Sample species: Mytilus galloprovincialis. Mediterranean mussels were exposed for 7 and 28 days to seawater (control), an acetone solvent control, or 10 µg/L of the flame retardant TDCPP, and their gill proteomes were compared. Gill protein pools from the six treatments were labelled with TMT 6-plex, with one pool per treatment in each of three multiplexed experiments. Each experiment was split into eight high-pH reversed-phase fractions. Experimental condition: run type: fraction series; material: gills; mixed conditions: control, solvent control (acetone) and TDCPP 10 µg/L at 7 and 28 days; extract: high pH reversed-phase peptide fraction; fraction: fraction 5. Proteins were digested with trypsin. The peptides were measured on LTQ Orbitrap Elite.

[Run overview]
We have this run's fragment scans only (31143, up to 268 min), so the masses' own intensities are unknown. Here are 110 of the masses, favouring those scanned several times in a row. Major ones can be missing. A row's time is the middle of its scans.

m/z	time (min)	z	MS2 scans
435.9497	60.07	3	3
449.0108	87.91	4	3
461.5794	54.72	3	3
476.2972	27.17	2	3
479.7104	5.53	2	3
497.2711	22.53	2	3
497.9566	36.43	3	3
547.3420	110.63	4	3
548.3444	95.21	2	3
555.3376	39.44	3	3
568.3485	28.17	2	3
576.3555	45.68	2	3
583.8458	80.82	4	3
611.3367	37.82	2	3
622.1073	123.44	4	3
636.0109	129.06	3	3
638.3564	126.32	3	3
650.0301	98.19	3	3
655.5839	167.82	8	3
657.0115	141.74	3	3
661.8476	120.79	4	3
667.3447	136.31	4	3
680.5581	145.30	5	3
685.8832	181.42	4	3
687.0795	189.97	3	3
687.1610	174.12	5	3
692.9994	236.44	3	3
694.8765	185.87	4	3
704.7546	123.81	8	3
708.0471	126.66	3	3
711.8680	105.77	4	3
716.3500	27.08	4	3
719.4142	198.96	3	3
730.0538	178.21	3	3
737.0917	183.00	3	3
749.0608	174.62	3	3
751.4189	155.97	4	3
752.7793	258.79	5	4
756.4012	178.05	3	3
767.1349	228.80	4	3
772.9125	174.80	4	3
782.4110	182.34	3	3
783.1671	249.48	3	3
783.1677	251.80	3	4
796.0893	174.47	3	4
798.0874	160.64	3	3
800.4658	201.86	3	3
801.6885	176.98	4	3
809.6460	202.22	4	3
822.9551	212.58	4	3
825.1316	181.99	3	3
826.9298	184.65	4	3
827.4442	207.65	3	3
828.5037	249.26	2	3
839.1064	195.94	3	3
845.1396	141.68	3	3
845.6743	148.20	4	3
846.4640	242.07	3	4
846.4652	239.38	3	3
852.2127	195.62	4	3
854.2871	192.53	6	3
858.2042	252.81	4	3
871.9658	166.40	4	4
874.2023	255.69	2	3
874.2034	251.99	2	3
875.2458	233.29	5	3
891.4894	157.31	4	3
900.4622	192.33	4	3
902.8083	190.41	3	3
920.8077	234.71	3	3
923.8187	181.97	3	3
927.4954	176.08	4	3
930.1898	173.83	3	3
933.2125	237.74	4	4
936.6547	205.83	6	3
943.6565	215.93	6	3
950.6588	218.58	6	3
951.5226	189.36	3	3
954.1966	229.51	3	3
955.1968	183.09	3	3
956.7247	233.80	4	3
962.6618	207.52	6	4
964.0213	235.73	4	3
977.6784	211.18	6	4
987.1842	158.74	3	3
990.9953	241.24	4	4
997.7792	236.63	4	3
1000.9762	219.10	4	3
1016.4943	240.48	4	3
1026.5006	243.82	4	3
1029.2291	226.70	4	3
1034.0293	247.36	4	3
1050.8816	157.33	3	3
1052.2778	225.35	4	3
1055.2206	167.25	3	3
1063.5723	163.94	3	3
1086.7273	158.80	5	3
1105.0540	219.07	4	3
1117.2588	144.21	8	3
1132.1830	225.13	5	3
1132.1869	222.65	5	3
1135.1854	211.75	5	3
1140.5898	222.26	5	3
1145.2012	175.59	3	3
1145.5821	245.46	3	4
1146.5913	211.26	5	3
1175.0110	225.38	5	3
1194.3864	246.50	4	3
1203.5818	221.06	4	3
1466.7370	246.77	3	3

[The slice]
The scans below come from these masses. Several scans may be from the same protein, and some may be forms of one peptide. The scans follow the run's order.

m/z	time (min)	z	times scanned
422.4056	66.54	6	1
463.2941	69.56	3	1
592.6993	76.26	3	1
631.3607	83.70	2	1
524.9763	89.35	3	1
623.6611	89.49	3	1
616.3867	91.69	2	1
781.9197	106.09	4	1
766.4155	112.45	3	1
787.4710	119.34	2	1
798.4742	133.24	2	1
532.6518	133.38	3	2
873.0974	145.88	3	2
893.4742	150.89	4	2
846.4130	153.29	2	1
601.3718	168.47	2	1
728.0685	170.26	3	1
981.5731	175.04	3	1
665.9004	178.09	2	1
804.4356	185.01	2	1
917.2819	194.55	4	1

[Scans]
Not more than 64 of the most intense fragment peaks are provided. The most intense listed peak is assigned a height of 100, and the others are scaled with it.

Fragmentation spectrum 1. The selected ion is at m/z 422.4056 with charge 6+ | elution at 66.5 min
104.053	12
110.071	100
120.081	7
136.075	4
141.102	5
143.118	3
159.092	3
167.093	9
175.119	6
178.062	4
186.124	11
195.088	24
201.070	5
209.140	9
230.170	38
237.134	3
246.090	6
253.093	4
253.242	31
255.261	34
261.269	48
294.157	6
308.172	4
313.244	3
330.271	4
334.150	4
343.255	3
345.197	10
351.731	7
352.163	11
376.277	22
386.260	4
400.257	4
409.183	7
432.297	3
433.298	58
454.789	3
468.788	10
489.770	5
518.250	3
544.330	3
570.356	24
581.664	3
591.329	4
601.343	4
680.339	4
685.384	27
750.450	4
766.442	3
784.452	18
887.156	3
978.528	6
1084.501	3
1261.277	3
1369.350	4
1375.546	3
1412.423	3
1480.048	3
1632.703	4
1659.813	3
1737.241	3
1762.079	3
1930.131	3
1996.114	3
Top candidate: [TMT6plex]-DK[TMT6plex]PHMNVGTIGHVDHGK[TMT6plex] (confidence 99%)
Annotation: {"immonium M": 104.053, "immonium H": 110.071, "internal GH-CO": 167.093, "internal GH": 195.088, "internal HV-CO": 209.140, "intact tag": 230.170, "internal HV": 237.134, "internal MN": 246.090, "internal DH": 253.093, "internal GHV": 294.157, "internal IGH": 308.172, "b1": 345.197, "b2++": 351.731, "internal HVD": 352.163, "y1": 376.277, "b3++": 400.257, "internal GHVD": 409.183, "y2": 433.298, "b4++": 468.788, "y7++": 489.770, "y3": 570.356, "b6++": 591.329, "y4": 685.384, "y5-H2O": 766.442, "y5": 784.452, "y7": 978.528}

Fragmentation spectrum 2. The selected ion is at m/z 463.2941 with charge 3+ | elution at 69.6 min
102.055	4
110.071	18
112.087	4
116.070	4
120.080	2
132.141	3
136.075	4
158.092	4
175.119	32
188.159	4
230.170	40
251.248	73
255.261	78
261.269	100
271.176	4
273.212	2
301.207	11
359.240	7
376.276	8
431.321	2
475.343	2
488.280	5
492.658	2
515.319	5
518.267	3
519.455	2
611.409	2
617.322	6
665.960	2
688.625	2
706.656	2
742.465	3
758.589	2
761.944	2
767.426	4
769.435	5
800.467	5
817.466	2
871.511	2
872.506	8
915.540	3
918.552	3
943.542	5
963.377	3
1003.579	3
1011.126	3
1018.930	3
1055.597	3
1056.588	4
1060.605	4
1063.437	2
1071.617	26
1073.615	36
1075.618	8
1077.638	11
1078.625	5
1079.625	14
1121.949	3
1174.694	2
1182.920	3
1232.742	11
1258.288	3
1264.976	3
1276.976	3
Top candidate: [TMT6plex]-ALK[TMT6plex]EEALR (confidence 90%)
Annotation: {"immonium E": 102.055, "immonium R-NH3": 112.087, "y1-NH3": 158.092, "y1": 175.119, "intact tag": 230.170, "y2-NH3": 271.176, "a1": 273.212, "b1": 301.207, "y3": 359.240, "y4": 488.280, "b5++": 515.319, "y5": 617.322}

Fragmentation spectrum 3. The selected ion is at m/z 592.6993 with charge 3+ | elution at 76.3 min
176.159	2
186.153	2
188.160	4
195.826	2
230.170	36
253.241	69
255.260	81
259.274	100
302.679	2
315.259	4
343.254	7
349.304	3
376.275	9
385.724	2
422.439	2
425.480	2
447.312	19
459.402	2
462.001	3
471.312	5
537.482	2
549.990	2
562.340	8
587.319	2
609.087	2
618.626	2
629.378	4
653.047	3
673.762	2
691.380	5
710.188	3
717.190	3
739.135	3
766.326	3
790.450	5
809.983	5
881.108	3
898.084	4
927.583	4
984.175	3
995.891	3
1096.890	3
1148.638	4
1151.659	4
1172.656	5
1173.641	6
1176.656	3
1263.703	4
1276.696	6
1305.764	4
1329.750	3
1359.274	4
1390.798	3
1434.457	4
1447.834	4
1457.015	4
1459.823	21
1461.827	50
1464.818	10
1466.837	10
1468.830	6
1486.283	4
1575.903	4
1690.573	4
Top candidate: [TMT6plex]-LQGTK[TMT6plex]VEDAK[TMT6plex] (confidence 90%)
Annotation: {"intact tag": 230.170, "a1": 315.259, "b1": 343.254, "y1": 376.275, "y2": 447.312, "b2": 471.312, "y3": 562.340, "b4": 629.378, "y4": 691.380, "y5": 790.450, "y8": 1305.764}

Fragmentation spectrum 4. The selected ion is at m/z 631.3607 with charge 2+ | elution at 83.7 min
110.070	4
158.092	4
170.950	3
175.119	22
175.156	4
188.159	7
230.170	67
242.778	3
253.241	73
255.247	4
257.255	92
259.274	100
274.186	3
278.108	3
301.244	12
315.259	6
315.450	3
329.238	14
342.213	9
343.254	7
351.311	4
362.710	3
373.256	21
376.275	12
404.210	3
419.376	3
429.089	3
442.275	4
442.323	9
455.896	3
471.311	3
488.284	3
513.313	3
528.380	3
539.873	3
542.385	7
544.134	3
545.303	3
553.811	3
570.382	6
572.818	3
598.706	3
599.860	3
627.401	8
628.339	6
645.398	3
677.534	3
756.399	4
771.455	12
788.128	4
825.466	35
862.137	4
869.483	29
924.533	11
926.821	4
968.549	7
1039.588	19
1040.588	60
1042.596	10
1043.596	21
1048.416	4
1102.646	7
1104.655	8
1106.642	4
Top candidate: [TMT6plex]-VLQGM[Oxidation]DVVR (confidence 90%)
Annotation: {"y1-NH3": 158.092, "y1": 175.119, "intact tag": 230.170, "y2": 274.186, "a1": 301.244, "b1": 329.238, "y3": 373.256, "b2": 442.323, "y4": 488.284, "a3": 542.385, "b3": 570.382, "b4": 627.401, "y6-CH4SO": 628.339, "y7-CH4SO": 756.399, "b6-CH4SO": 825.466, "y8-CH4SO": 869.483, "b7-CH4SO": 924.533}

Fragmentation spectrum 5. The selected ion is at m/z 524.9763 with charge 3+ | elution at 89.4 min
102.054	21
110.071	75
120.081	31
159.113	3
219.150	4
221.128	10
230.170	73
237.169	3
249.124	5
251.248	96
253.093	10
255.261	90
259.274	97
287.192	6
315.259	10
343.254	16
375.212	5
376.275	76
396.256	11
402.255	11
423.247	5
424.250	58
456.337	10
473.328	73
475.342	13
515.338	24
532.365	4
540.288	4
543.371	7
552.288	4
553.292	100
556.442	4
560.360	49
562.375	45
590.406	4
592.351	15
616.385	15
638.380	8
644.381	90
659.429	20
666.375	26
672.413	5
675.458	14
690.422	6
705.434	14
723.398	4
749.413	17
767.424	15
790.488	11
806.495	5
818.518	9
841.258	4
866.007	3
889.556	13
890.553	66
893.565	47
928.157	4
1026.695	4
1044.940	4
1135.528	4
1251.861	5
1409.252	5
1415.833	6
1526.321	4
Top candidate: [TMT6plex]-GHEITFVSPK[TMT6plex] (confidence 99%)
Annotation: {"immonium E": 102.054, "immonium H": 110.071, "immonium F": 120.081, "intact tag": 230.170, "y2++": 237.169, "b1": 287.192, "b5-H2O++": 375.212, "y1": 376.275, "a2": 396.256, "b2": 424.250, "y2": 473.328, "b3": 553.292, "y3": 560.360, "a4": 638.380, "y4": 659.429, "b4": 666.375, "b5-H2O": 749.413, "b5": 767.424, "y5": 806.495}
Likely co-fragmented peptide: [TMT6plex]-ATLEHDISVK[TMT6plex], charge 3, m/z 524.31; its peaks: b2 402.255, y2 475.342, b3 515.338, y3 562.375, b4 644.381, y4 675.458, y5 790.488

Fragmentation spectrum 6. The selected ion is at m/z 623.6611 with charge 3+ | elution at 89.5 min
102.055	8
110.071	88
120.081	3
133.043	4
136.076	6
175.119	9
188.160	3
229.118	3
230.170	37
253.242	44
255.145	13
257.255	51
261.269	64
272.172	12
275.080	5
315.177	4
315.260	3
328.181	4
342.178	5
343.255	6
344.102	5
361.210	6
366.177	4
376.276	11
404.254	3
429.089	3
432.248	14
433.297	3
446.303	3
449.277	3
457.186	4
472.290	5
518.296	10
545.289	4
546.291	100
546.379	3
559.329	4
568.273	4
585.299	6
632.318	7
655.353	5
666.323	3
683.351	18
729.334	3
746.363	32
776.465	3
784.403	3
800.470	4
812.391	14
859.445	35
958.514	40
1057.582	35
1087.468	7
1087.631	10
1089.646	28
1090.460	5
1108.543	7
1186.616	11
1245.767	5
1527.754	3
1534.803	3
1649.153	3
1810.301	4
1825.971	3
Top candidate: [TMT6plex]-MANHEVVINC[Carbamidomethyl]SIPR (confidence 99%)
Annotation: {"immonium E": 102.055, "immonium H": 110.071, "immonium C(cam)": 133.043, "y1": 175.119, "internal EV": 229.118, "intact tag": 230.170, "y2-NH3": 255.145, "y2": 272.172, "internal NC[Carbamidomethyl]": 275.080, "b4++": 342.178, "b1": 361.210, "internal HEV": 366.177, "a2": 404.254, "b2": 432.248, "y4": 472.290, "a3": 518.296, "b3": 546.291, "y10-NH3++": 585.299, "y5": 632.318, "a4": 655.353, "b4-NH3": 666.323, "b4": 683.351, "y6-NH3": 729.334, "y6": 746.363, "b5": 812.391, "y7": 859.445, "y8": 958.514, "y9": 1057.582, "y10": 1186.616}

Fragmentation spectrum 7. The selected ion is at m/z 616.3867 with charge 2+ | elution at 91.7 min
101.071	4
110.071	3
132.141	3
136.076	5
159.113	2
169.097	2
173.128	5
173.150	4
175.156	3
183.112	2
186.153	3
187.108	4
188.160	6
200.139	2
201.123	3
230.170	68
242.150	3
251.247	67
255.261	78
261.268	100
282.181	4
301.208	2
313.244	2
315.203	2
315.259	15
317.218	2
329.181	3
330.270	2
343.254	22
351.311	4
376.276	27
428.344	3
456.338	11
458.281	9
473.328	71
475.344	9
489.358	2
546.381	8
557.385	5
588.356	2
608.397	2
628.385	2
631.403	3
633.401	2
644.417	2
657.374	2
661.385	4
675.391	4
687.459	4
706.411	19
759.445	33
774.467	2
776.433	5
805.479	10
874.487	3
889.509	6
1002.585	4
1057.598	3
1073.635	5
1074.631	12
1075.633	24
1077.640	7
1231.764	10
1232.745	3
Top candidate: [TMT6plex]-LITSDPK[TMT6plex] (confidence 80%); alternatively [TMT6plex]-ILTSDPK[TMT6plex] (confidence 20%)
The I/L forms fit the peaks equally well.
Annotation (best match): {"intact tag": 230.170, "a1": 315.259, "b1": 343.254, "y1": 376.276, "a2": 428.344, "b2": 456.338, "y2": 473.328, "b3": 557.385, "y3": 588.356, "b4": 644.417, "y4-H2O": 657.374, "y4": 675.391, "b5": 759.445, "y5": 776.433, "parent": 1231.764}

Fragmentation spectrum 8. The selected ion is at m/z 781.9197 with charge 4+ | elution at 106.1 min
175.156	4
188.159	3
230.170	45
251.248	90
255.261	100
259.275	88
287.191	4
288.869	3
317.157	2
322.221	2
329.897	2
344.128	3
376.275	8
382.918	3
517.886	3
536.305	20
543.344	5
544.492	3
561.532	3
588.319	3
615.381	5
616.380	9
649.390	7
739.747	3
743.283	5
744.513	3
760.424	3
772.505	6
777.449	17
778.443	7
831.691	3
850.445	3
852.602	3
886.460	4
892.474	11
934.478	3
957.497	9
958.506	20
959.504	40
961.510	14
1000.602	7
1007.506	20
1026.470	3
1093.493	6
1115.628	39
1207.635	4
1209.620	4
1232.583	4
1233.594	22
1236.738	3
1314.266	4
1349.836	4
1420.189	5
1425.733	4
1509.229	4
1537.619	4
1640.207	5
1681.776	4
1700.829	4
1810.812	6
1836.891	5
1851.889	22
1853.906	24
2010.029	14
Top candidate: [TMT6plex]-GGK[TMT6plex]APMDPGSGEAFK[TMT6plex]DDQIC[Carbamidomethyl]K[TMT6plex] (confidence 99%)
Annotation: {"intact tag": 230.170, "b1": 287.191, "y1": 376.275, "y2": 536.305, "y3": 649.390, "a4": 744.513, "y4-NH3": 760.424, "b4": 772.505, "y4": 777.449, "y5": 892.474, "b6": 1000.602, "y6": 1007.506, "b7": 1115.628, "y14": 2010.029}

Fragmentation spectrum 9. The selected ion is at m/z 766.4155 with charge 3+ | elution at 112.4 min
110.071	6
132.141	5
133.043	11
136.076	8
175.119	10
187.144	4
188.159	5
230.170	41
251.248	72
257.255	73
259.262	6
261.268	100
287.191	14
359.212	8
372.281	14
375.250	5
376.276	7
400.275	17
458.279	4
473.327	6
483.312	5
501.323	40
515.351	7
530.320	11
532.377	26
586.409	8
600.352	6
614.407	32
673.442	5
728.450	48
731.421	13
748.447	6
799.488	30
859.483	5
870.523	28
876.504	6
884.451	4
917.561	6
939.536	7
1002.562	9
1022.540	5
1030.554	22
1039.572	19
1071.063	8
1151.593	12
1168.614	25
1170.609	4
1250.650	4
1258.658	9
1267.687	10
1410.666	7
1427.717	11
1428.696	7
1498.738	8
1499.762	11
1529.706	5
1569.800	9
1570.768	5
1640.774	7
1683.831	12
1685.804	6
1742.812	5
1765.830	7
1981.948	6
Top candidate: [TMT6plex]-GITINAAC[Carbamidomethyl]VEYQTDK[TMT6plex]R (confidence 99%)
Annotation: {"immonium C(cam)": 133.043, "immonium Y": 136.076, "y1": 175.119, "intact tag": 230.170, "b1": 287.191, "a2": 372.281, "b2": 400.275, "a3": 473.327, "b3-H2O": 483.312, "b3": 501.323, "y2-NH3": 515.351, "y2": 532.377, "a4": 586.409, "b4": 614.407, "b5": 728.450, "y4-NH3": 731.421, "y4": 748.447, "b6": 799.488, "y5-NH3": 859.483, "b7": 870.523, "y5": 876.504, "a8": 1002.562, "y6-NH3": 1022.540, "b8": 1030.554, "y6": 1039.572, "y7-NH3": 1151.593, "y7": 1168.614, "y8-NH3": 1250.650, "b10": 1258.658, "y8": 1267.687, "y9": 1427.717, "y10": 1498.738, "y11": 1569.800, "y12": 1683.831}

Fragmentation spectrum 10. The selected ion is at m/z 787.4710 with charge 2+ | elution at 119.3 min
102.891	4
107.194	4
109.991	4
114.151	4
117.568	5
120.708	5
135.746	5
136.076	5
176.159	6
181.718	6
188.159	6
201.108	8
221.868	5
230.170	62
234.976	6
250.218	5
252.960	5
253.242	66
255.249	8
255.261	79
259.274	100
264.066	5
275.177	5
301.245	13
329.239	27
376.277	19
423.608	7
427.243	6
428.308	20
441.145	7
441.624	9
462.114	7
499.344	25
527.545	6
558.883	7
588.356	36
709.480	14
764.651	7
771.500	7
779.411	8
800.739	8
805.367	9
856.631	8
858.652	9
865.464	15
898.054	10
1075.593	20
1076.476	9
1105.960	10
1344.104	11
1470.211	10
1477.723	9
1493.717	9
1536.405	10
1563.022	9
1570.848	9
Top candidate: [TMT6plex]-VVAPIYNPDK[TMT6plex] (confidence 80%)
Annotation: {"immonium Y": 136.076, "intact tag": 230.170, "a1": 301.245, "b1": 329.239, "y1": 376.277, "b2": 428.308, "b3": 499.344, "y3": 588.356, "b5": 709.480, "y5": 865.464, "y7": 1075.593}

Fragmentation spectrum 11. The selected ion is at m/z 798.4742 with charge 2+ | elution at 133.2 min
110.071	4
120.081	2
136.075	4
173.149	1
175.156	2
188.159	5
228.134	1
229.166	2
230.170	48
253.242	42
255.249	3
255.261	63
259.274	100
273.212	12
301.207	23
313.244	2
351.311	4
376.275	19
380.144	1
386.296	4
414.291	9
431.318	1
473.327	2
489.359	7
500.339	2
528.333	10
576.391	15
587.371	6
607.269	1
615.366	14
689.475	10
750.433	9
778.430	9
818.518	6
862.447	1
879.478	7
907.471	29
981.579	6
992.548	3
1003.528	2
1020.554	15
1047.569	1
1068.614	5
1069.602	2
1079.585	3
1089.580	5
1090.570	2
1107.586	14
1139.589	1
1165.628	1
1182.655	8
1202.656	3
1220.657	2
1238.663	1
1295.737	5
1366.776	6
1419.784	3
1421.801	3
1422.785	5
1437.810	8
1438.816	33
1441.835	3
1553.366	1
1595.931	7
Top candidate: [TMT6plex]-ALNSYELSIK[TMT6plex] (confidence 99%)
Annotation: {"immonium Y": 136.075, "intact tag": 230.170, "a1": 273.212, "b1": 301.207, "y1": 376.275, "internal SYE": 380.144, "a2": 386.296, "b2": 414.291, "y2": 489.359, "a3": 500.339, "b3": 528.333, "y3": 576.391, "a4": 587.371, "b4": 615.366, "y4": 689.475, "a5": 750.433, "b5": 778.430, "y5": 818.518, "a6": 879.478, "b6": 907.471, "y6": 981.579, "b7-NH3": 1003.528, "b7": 1020.554, "y7": 1068.614, "a8": 1079.585, "b8-H2O": 1089.580, "b8-NH3": 1090.570, "b8": 1107.586, "y8-NH3": 1165.628, "y8": 1182.655, "b9-H2O": 1202.656, "y9": 1295.737, "parent": 1595.931}

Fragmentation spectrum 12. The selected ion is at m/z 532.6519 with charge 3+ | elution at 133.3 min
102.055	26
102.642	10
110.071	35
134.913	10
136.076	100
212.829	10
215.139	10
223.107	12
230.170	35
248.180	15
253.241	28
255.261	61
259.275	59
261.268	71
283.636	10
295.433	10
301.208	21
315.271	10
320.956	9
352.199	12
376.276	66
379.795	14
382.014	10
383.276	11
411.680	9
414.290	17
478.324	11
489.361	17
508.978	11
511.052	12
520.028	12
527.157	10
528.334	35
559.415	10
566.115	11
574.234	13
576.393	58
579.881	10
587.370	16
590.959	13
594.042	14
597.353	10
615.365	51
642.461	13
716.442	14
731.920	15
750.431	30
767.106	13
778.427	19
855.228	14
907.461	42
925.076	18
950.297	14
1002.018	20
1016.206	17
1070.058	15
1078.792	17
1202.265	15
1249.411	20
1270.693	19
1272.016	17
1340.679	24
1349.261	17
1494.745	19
Same neutral mass as scan 11, in a different charge state and at about the same time. Recurring here: that scan's b2, b3, b4, b5, b6, y1, y2 and y3.
Top candidate: [TMT6plex]-ALNSYELSIK[TMT6plex] (confidence 99%)
Annotation: {"immonium E": 102.055, "immonium Y": 136.076, "intact tag": 230.170, "b1": 301.208, "y1": 376.276, "b2": 414.290, "y2": 489.361, "b3": 528.334, "y3": 576.393, "a4": 587.370, "b4-H2O": 597.353, "b4": 615.365, "a5": 750.431, "b5": 778.427, "b6": 907.461}

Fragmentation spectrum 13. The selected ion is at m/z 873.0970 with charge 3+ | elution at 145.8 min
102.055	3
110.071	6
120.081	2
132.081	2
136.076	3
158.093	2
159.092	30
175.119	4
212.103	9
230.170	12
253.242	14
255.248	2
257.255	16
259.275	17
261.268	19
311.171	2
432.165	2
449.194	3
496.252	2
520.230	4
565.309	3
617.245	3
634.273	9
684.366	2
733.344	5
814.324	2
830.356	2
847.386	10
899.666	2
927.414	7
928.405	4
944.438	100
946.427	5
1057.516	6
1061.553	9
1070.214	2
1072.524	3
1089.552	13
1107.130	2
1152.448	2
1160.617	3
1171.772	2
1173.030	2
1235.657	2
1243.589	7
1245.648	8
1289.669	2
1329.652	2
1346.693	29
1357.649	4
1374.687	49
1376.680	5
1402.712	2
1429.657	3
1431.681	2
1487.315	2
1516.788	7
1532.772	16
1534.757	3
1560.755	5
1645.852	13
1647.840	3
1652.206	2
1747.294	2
Top candidate: [TMT6plex]-RWEATSEVGEWIPNVNAGGC[Carbamidomethyl]R (confidence 99%)
Annotation: {"immonium E": 102.055, "y1-NH3": 158.093, "immonium W": 159.092, "y1": 175.119, "internal PN": 212.103, "intact tag": 230.170, "internal PNV": 311.171, "y4-NH3": 432.165, "y4": 449.194, "internal PNVNA": 496.252, "y5": 520.230, "y6-NH3": 617.245, "y6": 634.273, "b3-NH3": 684.366, "y7": 733.344, "y8-NH3": 830.356, "y8": 847.386, "y9-NH3": 927.414, "y9": 944.438, "y10": 1057.516, "a7": 1061.553, "b7-NH3": 1072.524, "b7": 1089.552, "y11": 1243.589, "b9": 1245.648, "a10": 1346.693, "b10-NH3": 1357.649, "b10": 1374.687, "y13": 1429.657, "a11": 1532.772, "b11": 1560.755}

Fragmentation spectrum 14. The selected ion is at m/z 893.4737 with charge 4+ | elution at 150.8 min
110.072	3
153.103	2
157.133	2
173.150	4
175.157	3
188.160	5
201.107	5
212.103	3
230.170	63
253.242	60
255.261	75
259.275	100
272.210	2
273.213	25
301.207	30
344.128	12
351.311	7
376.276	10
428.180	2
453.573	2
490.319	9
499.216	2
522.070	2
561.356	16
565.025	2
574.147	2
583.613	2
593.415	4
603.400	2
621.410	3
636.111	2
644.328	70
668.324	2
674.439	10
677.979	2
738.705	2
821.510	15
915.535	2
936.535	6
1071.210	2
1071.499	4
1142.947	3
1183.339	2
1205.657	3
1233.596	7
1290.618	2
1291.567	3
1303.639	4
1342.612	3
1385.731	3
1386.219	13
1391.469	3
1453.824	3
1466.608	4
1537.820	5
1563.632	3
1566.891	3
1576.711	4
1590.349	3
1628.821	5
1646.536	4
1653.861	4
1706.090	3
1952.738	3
Top candidate: [TMT6plex]-APMDPGSGEAFK[TMT6plex]DDQIC[Carbamidomethyl]K[TMT6plex]N[Deamidated]FLANK[TMT6plex] (confidence 90%)
Annotation: {"intact tag": 230.170, "a1": 273.213, "b1": 301.207, "internal PMD": 344.128, "y1": 376.276, "internal PGSGE": 428.180, "y2": 490.319, "internal PGSGEA": 499.216, "y3": 561.356, "b4": 644.328, "y4": 674.439, "y5": 821.510, "y6": 936.535, "b9": 1071.499, "y8": 1453.824}

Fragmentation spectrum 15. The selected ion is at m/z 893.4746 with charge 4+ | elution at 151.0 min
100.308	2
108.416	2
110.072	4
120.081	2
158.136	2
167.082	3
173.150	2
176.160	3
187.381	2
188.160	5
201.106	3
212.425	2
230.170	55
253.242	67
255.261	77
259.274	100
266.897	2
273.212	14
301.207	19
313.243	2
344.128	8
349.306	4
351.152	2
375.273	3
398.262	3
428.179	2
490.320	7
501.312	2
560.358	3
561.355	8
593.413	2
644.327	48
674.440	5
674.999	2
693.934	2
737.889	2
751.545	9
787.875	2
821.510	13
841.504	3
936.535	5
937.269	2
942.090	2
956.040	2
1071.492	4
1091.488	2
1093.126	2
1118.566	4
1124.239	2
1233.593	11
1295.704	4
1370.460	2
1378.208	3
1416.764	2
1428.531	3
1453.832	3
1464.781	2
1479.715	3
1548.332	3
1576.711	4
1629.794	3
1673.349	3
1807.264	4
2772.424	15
The same precursor as scan 14 and at about the same time. The peaks in common include that scan's b4, b9, y2, y3, y4, y5, y6 and y8.
Top candidate: [TMT6plex]-APMDPGSGEAFK[TMT6plex]DDQIC[Carbamidomethyl]K[TMT6plex]N[Deamidated]FLANK[TMT6plex] (confidence 90%)
Annotation: {"immonium F": 120.081, "intact tag": 230.170, "a1": 273.212, "b1": 301.207, "internal PMD": 344.128, "b2": 398.262, "internal PGSGE": 428.179, "y2": 490.320, "y3": 561.355, "b4": 644.327, "y4": 674.440, "y5": 821.510, "y6": 936.535, "b9": 1071.492, "y8": 1453.832}

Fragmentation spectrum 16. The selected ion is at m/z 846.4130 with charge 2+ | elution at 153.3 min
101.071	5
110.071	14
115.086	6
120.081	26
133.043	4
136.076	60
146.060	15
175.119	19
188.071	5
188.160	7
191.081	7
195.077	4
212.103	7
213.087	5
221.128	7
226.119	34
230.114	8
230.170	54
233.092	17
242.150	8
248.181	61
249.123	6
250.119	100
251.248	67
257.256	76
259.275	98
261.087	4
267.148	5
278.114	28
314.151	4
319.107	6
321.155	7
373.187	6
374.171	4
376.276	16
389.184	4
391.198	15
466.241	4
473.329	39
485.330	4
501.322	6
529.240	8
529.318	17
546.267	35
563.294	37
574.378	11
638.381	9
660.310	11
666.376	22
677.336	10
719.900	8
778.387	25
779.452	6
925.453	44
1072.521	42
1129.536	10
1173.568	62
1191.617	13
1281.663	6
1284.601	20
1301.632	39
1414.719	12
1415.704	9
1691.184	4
Top candidate: NYLQTFFTNPQYR (confidence 99%)
Annotation: {"immonium Q": 101.071, "immonium F": 120.081, "immonium Y": 136.076, "y1": 175.119, "internal NP": 212.103, "internal TF-CO": 221.128, "internal PQ": 226.119, "internal QT": 230.114, "internal LQ": 242.150, "internal TF": 249.123, "a2": 250.119, "b2-NH3": 261.087, "b2": 278.114, "y2-NH3": 321.155, "b3-H2O": 373.187, "b3-NH3": 374.171, "internal PQY": 389.184, "b3": 391.198, "y3": 466.241, "y4-NH3": 546.267, "y4": 563.294, "y5-NH3": 660.310, "y5": 677.336, "y6": 778.387, "y7": 925.453, "y8": 1072.521, "b9": 1129.536, "y9": 1173.568, "y10-NH3": 1284.601, "y10": 1301.632, "y11": 1414.719}

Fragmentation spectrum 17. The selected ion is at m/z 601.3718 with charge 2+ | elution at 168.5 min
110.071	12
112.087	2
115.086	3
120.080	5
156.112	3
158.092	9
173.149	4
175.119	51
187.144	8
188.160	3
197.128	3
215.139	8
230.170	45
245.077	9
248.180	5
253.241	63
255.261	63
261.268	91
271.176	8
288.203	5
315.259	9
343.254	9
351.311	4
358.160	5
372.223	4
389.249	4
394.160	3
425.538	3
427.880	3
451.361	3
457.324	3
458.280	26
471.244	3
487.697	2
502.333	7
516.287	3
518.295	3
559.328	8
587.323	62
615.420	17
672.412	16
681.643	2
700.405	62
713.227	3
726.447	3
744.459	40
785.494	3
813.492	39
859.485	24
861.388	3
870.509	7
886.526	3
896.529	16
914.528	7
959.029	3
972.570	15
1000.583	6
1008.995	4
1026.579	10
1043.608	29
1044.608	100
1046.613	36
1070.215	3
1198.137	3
Top candidate: [TMT6plex]-LDEILTLR (confidence 99%)
Annotation: {"immonium R-NH3": 112.087, "y1-NH3": 158.092, "y1": 175.119, "internal LT-CO": 187.144, "internal LT-H2O": 197.128, "internal LT": 215.139, "intact tag": 230.170, "internal DE": 245.077, "y2-NH3": 271.176, "y2": 288.203, "a1": 315.259, "b1": 343.254, "internal DEI": 358.160, "y3-NH3": 372.223, "y3": 389.249, "b2": 458.280, "internal DEIL": 471.244, "y4": 502.333, "a3": 559.328, "b3": 587.323, "y5": 615.420, "a4": 672.412, "b4": 700.405, "y6-H2O": 726.447, "y6": 744.459, "a5": 785.494, "b5": 813.492, "y7": 859.485, "b6-H2O": 896.529}

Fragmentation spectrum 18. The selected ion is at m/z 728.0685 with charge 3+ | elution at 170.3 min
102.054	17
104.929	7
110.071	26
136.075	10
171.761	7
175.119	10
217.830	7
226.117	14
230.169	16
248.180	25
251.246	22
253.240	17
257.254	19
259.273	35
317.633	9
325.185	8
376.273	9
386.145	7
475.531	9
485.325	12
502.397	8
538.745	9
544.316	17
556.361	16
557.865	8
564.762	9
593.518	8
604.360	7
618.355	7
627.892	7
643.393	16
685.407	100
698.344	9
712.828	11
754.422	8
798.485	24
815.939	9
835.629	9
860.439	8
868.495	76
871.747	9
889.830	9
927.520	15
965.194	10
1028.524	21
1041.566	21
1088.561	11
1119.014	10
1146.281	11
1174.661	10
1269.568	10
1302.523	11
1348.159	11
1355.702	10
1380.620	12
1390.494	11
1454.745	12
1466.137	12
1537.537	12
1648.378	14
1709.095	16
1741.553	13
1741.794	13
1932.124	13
Top candidate: [TMT6plex]-LAAAELENLC[Carbamidomethyl]PQVINAAR (confidence 99%)
Annotation: {"immonium E": 102.054, "y1": 175.119, "intact tag": 230.169, "internal PQV": 325.185, "internal C[Carbamidomethyl]PQ": 386.145, "b3": 485.325, "y5": 544.316, "b4": 556.361, "y6": 643.393, "b5": 685.407, "y7-NH3": 754.422, "b6": 798.485, "y8": 868.495, "b7": 927.520, "y9": 1028.524, "b8": 1041.566}

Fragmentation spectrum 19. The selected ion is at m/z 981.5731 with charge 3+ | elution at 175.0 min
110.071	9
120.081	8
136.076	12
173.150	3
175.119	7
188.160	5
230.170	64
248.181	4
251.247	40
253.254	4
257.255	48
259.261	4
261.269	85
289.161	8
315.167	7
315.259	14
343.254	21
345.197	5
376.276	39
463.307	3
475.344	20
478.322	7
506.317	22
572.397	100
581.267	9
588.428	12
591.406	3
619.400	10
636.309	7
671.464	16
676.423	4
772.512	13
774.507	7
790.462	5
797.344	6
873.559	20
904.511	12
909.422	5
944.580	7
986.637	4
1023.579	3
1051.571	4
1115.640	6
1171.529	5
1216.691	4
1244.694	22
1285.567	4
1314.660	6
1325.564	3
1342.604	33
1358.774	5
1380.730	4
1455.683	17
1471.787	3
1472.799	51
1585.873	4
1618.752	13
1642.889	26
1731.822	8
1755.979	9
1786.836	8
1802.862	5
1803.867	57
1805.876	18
Top candidate: [TMT6plex]-DK[TMT6plex]LEGNELDLGLSNLTTVPVK[TMT6plex] (confidence 99%)
Annotation: {"intact tag": 230.170, "internal LSN": 315.167, "b1": 345.197, "y1": 376.276, "y2": 475.344, "y3": 572.397, "y4": 671.464, "y5": 772.512, "y6": 873.559, "b4": 944.580, "y7": 986.637, "b6": 1115.640, "a7": 1216.691, "b7": 1244.694, "b9": 1472.799, "b10": 1585.873, "b11": 1642.889, "b12": 1755.979}
Likely co-fragmented peptide: [TMT6plex]-LYIGNNFLSEYEGGR, charge 2, m/z 981.00; its peaks: y1 175.119, y3 289.161, b2 506.317, y5 581.267, b3 619.400, b4 676.423, b5 790.462, y7 797.344, b6 904.511, b7 1051.571, y10 1171.529, y12 1342.604, b10 1380.730, y13 1455.683, y14 1618.752

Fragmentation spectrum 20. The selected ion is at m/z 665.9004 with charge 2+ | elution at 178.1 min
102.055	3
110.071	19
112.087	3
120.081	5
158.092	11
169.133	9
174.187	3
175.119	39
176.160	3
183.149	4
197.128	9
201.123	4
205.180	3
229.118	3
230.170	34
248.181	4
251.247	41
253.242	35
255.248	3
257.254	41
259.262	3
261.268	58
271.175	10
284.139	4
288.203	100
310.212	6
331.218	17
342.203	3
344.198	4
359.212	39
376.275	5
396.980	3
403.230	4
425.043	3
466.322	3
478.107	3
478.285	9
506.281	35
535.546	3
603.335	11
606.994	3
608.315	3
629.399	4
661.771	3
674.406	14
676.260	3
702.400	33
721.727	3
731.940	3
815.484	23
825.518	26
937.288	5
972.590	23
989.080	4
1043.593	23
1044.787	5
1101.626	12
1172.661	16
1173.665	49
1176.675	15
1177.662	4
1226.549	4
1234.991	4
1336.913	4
Top candidate: unidentified

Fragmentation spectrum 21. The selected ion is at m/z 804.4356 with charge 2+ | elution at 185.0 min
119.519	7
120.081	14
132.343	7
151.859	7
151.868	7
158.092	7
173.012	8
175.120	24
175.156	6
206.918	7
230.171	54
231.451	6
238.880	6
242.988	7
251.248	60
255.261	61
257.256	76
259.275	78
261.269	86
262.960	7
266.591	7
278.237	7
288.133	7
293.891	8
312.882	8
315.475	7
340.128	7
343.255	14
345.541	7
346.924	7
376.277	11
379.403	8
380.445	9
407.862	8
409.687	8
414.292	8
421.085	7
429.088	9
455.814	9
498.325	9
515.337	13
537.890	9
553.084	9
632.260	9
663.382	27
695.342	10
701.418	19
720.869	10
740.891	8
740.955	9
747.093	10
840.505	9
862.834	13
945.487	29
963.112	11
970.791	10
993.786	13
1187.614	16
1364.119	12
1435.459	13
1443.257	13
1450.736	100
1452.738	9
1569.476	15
Top candidate: [TMT6plex]-LATWEDIEVFR (confidence 90%)
Annotation: {"immonium F": 120.081, "y1-NH3": 158.092, "y1": 175.120, "intact tag": 230.171, "b1": 343.255, "b2": 414.292, "b3": 515.337, "y5": 663.382, "b4": 701.418, "b6": 945.487, "b8": 1187.614}

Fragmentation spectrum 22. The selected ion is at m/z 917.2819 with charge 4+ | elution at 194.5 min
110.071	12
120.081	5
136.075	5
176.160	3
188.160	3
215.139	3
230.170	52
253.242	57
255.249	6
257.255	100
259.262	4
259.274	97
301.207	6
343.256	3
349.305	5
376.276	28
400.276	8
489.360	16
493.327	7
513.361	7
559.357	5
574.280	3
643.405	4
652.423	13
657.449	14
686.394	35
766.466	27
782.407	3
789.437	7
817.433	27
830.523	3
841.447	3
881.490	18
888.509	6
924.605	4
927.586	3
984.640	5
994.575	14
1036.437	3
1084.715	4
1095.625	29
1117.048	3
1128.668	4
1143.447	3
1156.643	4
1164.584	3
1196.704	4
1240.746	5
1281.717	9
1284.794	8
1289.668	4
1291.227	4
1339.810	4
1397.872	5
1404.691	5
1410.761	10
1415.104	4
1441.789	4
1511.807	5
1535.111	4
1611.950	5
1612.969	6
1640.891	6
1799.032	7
Top candidate: [TMT6plex]-AVIK[TMT6plex]DVAEIVDADK[TMT6plex]TESVTLDNYIK[TMT6plex] (confidence 99%)
Annotation: {"immonium Y": 136.075, "intact tag": 230.170, "b1": 301.207, "y1": 376.276, "b2": 400.276, "y2": 489.360, "b5++": 493.327, "b3": 513.361, "y3": 652.423, "y4": 766.466, "y5": 881.490, "y6": 994.575, "b6": 1084.715, "y7": 1095.625, "b15++": 1128.668, "y9": 1281.717, "b8": 1284.794, "b9": 1397.872, "y10": 1410.761, "y11": 1511.807}

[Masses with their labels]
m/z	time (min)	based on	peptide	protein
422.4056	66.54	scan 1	[TMT6plex]-DK[TMT6plex]PHMNVGTIGHVDHGK[TMT6plex]	Elongation factor Tu, mitochondrial (A0A8B6EGY0)
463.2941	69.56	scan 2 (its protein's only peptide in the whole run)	[TMT6plex]-ALK[TMT6plex]EEALR	Uncharacterized protein (A0A8B6G795) (rests on one peptide)
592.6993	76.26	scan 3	[TMT6plex]-LQGTK[TMT6plex]VEDAK[TMT6plex]	Succinate--CoA ligase [ADP-forming] subunit beta, mitochondrial (A0A8B6DSZ3)
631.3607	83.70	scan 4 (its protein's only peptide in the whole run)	[TMT6plex]-VLQGM[Oxidation]DVVR	Peptidyl-prolyl cis-trans isomerase (A0A8B6FRF5) (rests on one peptide)
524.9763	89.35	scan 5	[TMT6plex]-GHEITFVSPK[TMT6plex]	DJ-1/PfpI domain-containing protein (A0A8B6DHR2)
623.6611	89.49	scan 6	[TMT6plex]-MANHEVVINC[Carbamidomethyl]SIPR	Enabled (A0A8B6FUH7)
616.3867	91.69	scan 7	[TMT6plex]-LITSDPK[TMT6plex] (I or L uncertain)	Succinate--CoA ligase [ADP-forming] subunit beta, mitochondrial (A0A8B6DSZ3)
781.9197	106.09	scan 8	[TMT6plex]-GGK[TMT6plex]APMDPGSGEAFK[TMT6plex]DDQIC[Carbamidomethyl]K[TMT6plex]	DJ-1/PfpI domain-containing protein (A0A8B6DHR2)
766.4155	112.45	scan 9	[TMT6plex]-GITINAAC[Carbamidomethyl]VEYQTDK[TMT6plex]R	Elongation factor Tu, mitochondrial (A0A8B6EGY0)
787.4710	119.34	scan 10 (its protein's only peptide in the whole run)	[TMT6plex]-VVAPIYNPDK[TMT6plex] (uncertain)	Fumarylacetoacetase-like C-terminal domain-containing protein (A0A8B6EHT6), if the peptide is right (rests on one peptide)
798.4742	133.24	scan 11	[TMT6plex]-ALNSYELSIK[TMT6plex]	Large ribosomal subunit protein uL29 (A0A8B6EN17)
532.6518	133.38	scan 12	[TMT6plex]-ALNSYELSIK[TMT6plex]	Large ribosomal subunit protein uL29 (A0A8B6EN17)
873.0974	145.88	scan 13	[TMT6plex]-RWEATSEVGEWIPNVNAGGC[Carbamidomethyl]R	Calpain, invertebrate (A0A8B6BV54)
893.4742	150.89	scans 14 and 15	[TMT6plex]-APMDPGSGEAFK[TMT6plex]DDQIC[Carbamidomethyl]K[TMT6plex]N[Deamidated]FLANK[TMT6plex]	DJ-1/PfpI domain-containing protein (A0A8B6DHR2)
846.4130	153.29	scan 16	NYLQTFFTNPQYR	Calpain, invertebrate (A0A8B6BV54)
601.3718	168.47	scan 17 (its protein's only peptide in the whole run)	[TMT6plex]-LDEILTLR	Dynein heavy chain 2, cytosolic (A0A8B6GVD5) (rests on one peptide)
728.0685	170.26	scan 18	[TMT6plex]-LAAAELENLC[Carbamidomethyl]PQVINAAR	a variant or close relative of Catenin alpha-like (A0A3L5TRQ9)
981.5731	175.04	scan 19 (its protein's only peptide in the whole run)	[TMT6plex]-DK[TMT6plex]LEGNELDLGLSNLTTVPVK[TMT6plex]	Leucine-rich repeat-containing protein 59 (A0A8B6ELV7) (rests on one peptide)
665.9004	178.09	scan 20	unknown	-
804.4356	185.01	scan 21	[TMT6plex]-LATWEDIEVFR	Ubiquitin-like domain-containing protein (A0A8B6GIZ8)
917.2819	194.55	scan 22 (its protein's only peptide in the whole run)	[TMT6plex]-AVIK[TMT6plex]DVAEIVDADK[TMT6plex]TESVTLDNYIK[TMT6plex]	EF-hand domain-containing protein (A0A8B6EPJ8) (rests on one peptide)

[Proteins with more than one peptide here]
- Scans 1 and 9: 2 peptides of Elongation factor Tu, mitochondrial (MGAL_10B052720, A0A8B6EGY0). These scans cover residues 49-65 and 100-115 of its 461 residues.
- Scans 3 and 7: 2 peptides of Succinate--CoA ligase [ADP-forming] subunit beta, mitochondrial (MGAL_10B061959, A0A8B6DSZ3). These scans cover residues 383-389 and 428-437 of its 483 residues.
- Scans 5, 8, 14 and 15: 3 peptides of DJ-1/PfpI domain-containing protein (MGAL_10B009790, A0A8B6DHR2). These scans cover residues 58-94 of its 244 residues.
- Scans 13 and 16: 2 peptides of Calpain, invertebrate (MGAL_10B085742, A0A8B6BV54). These scans cover residues 262-295 of its 410 residues.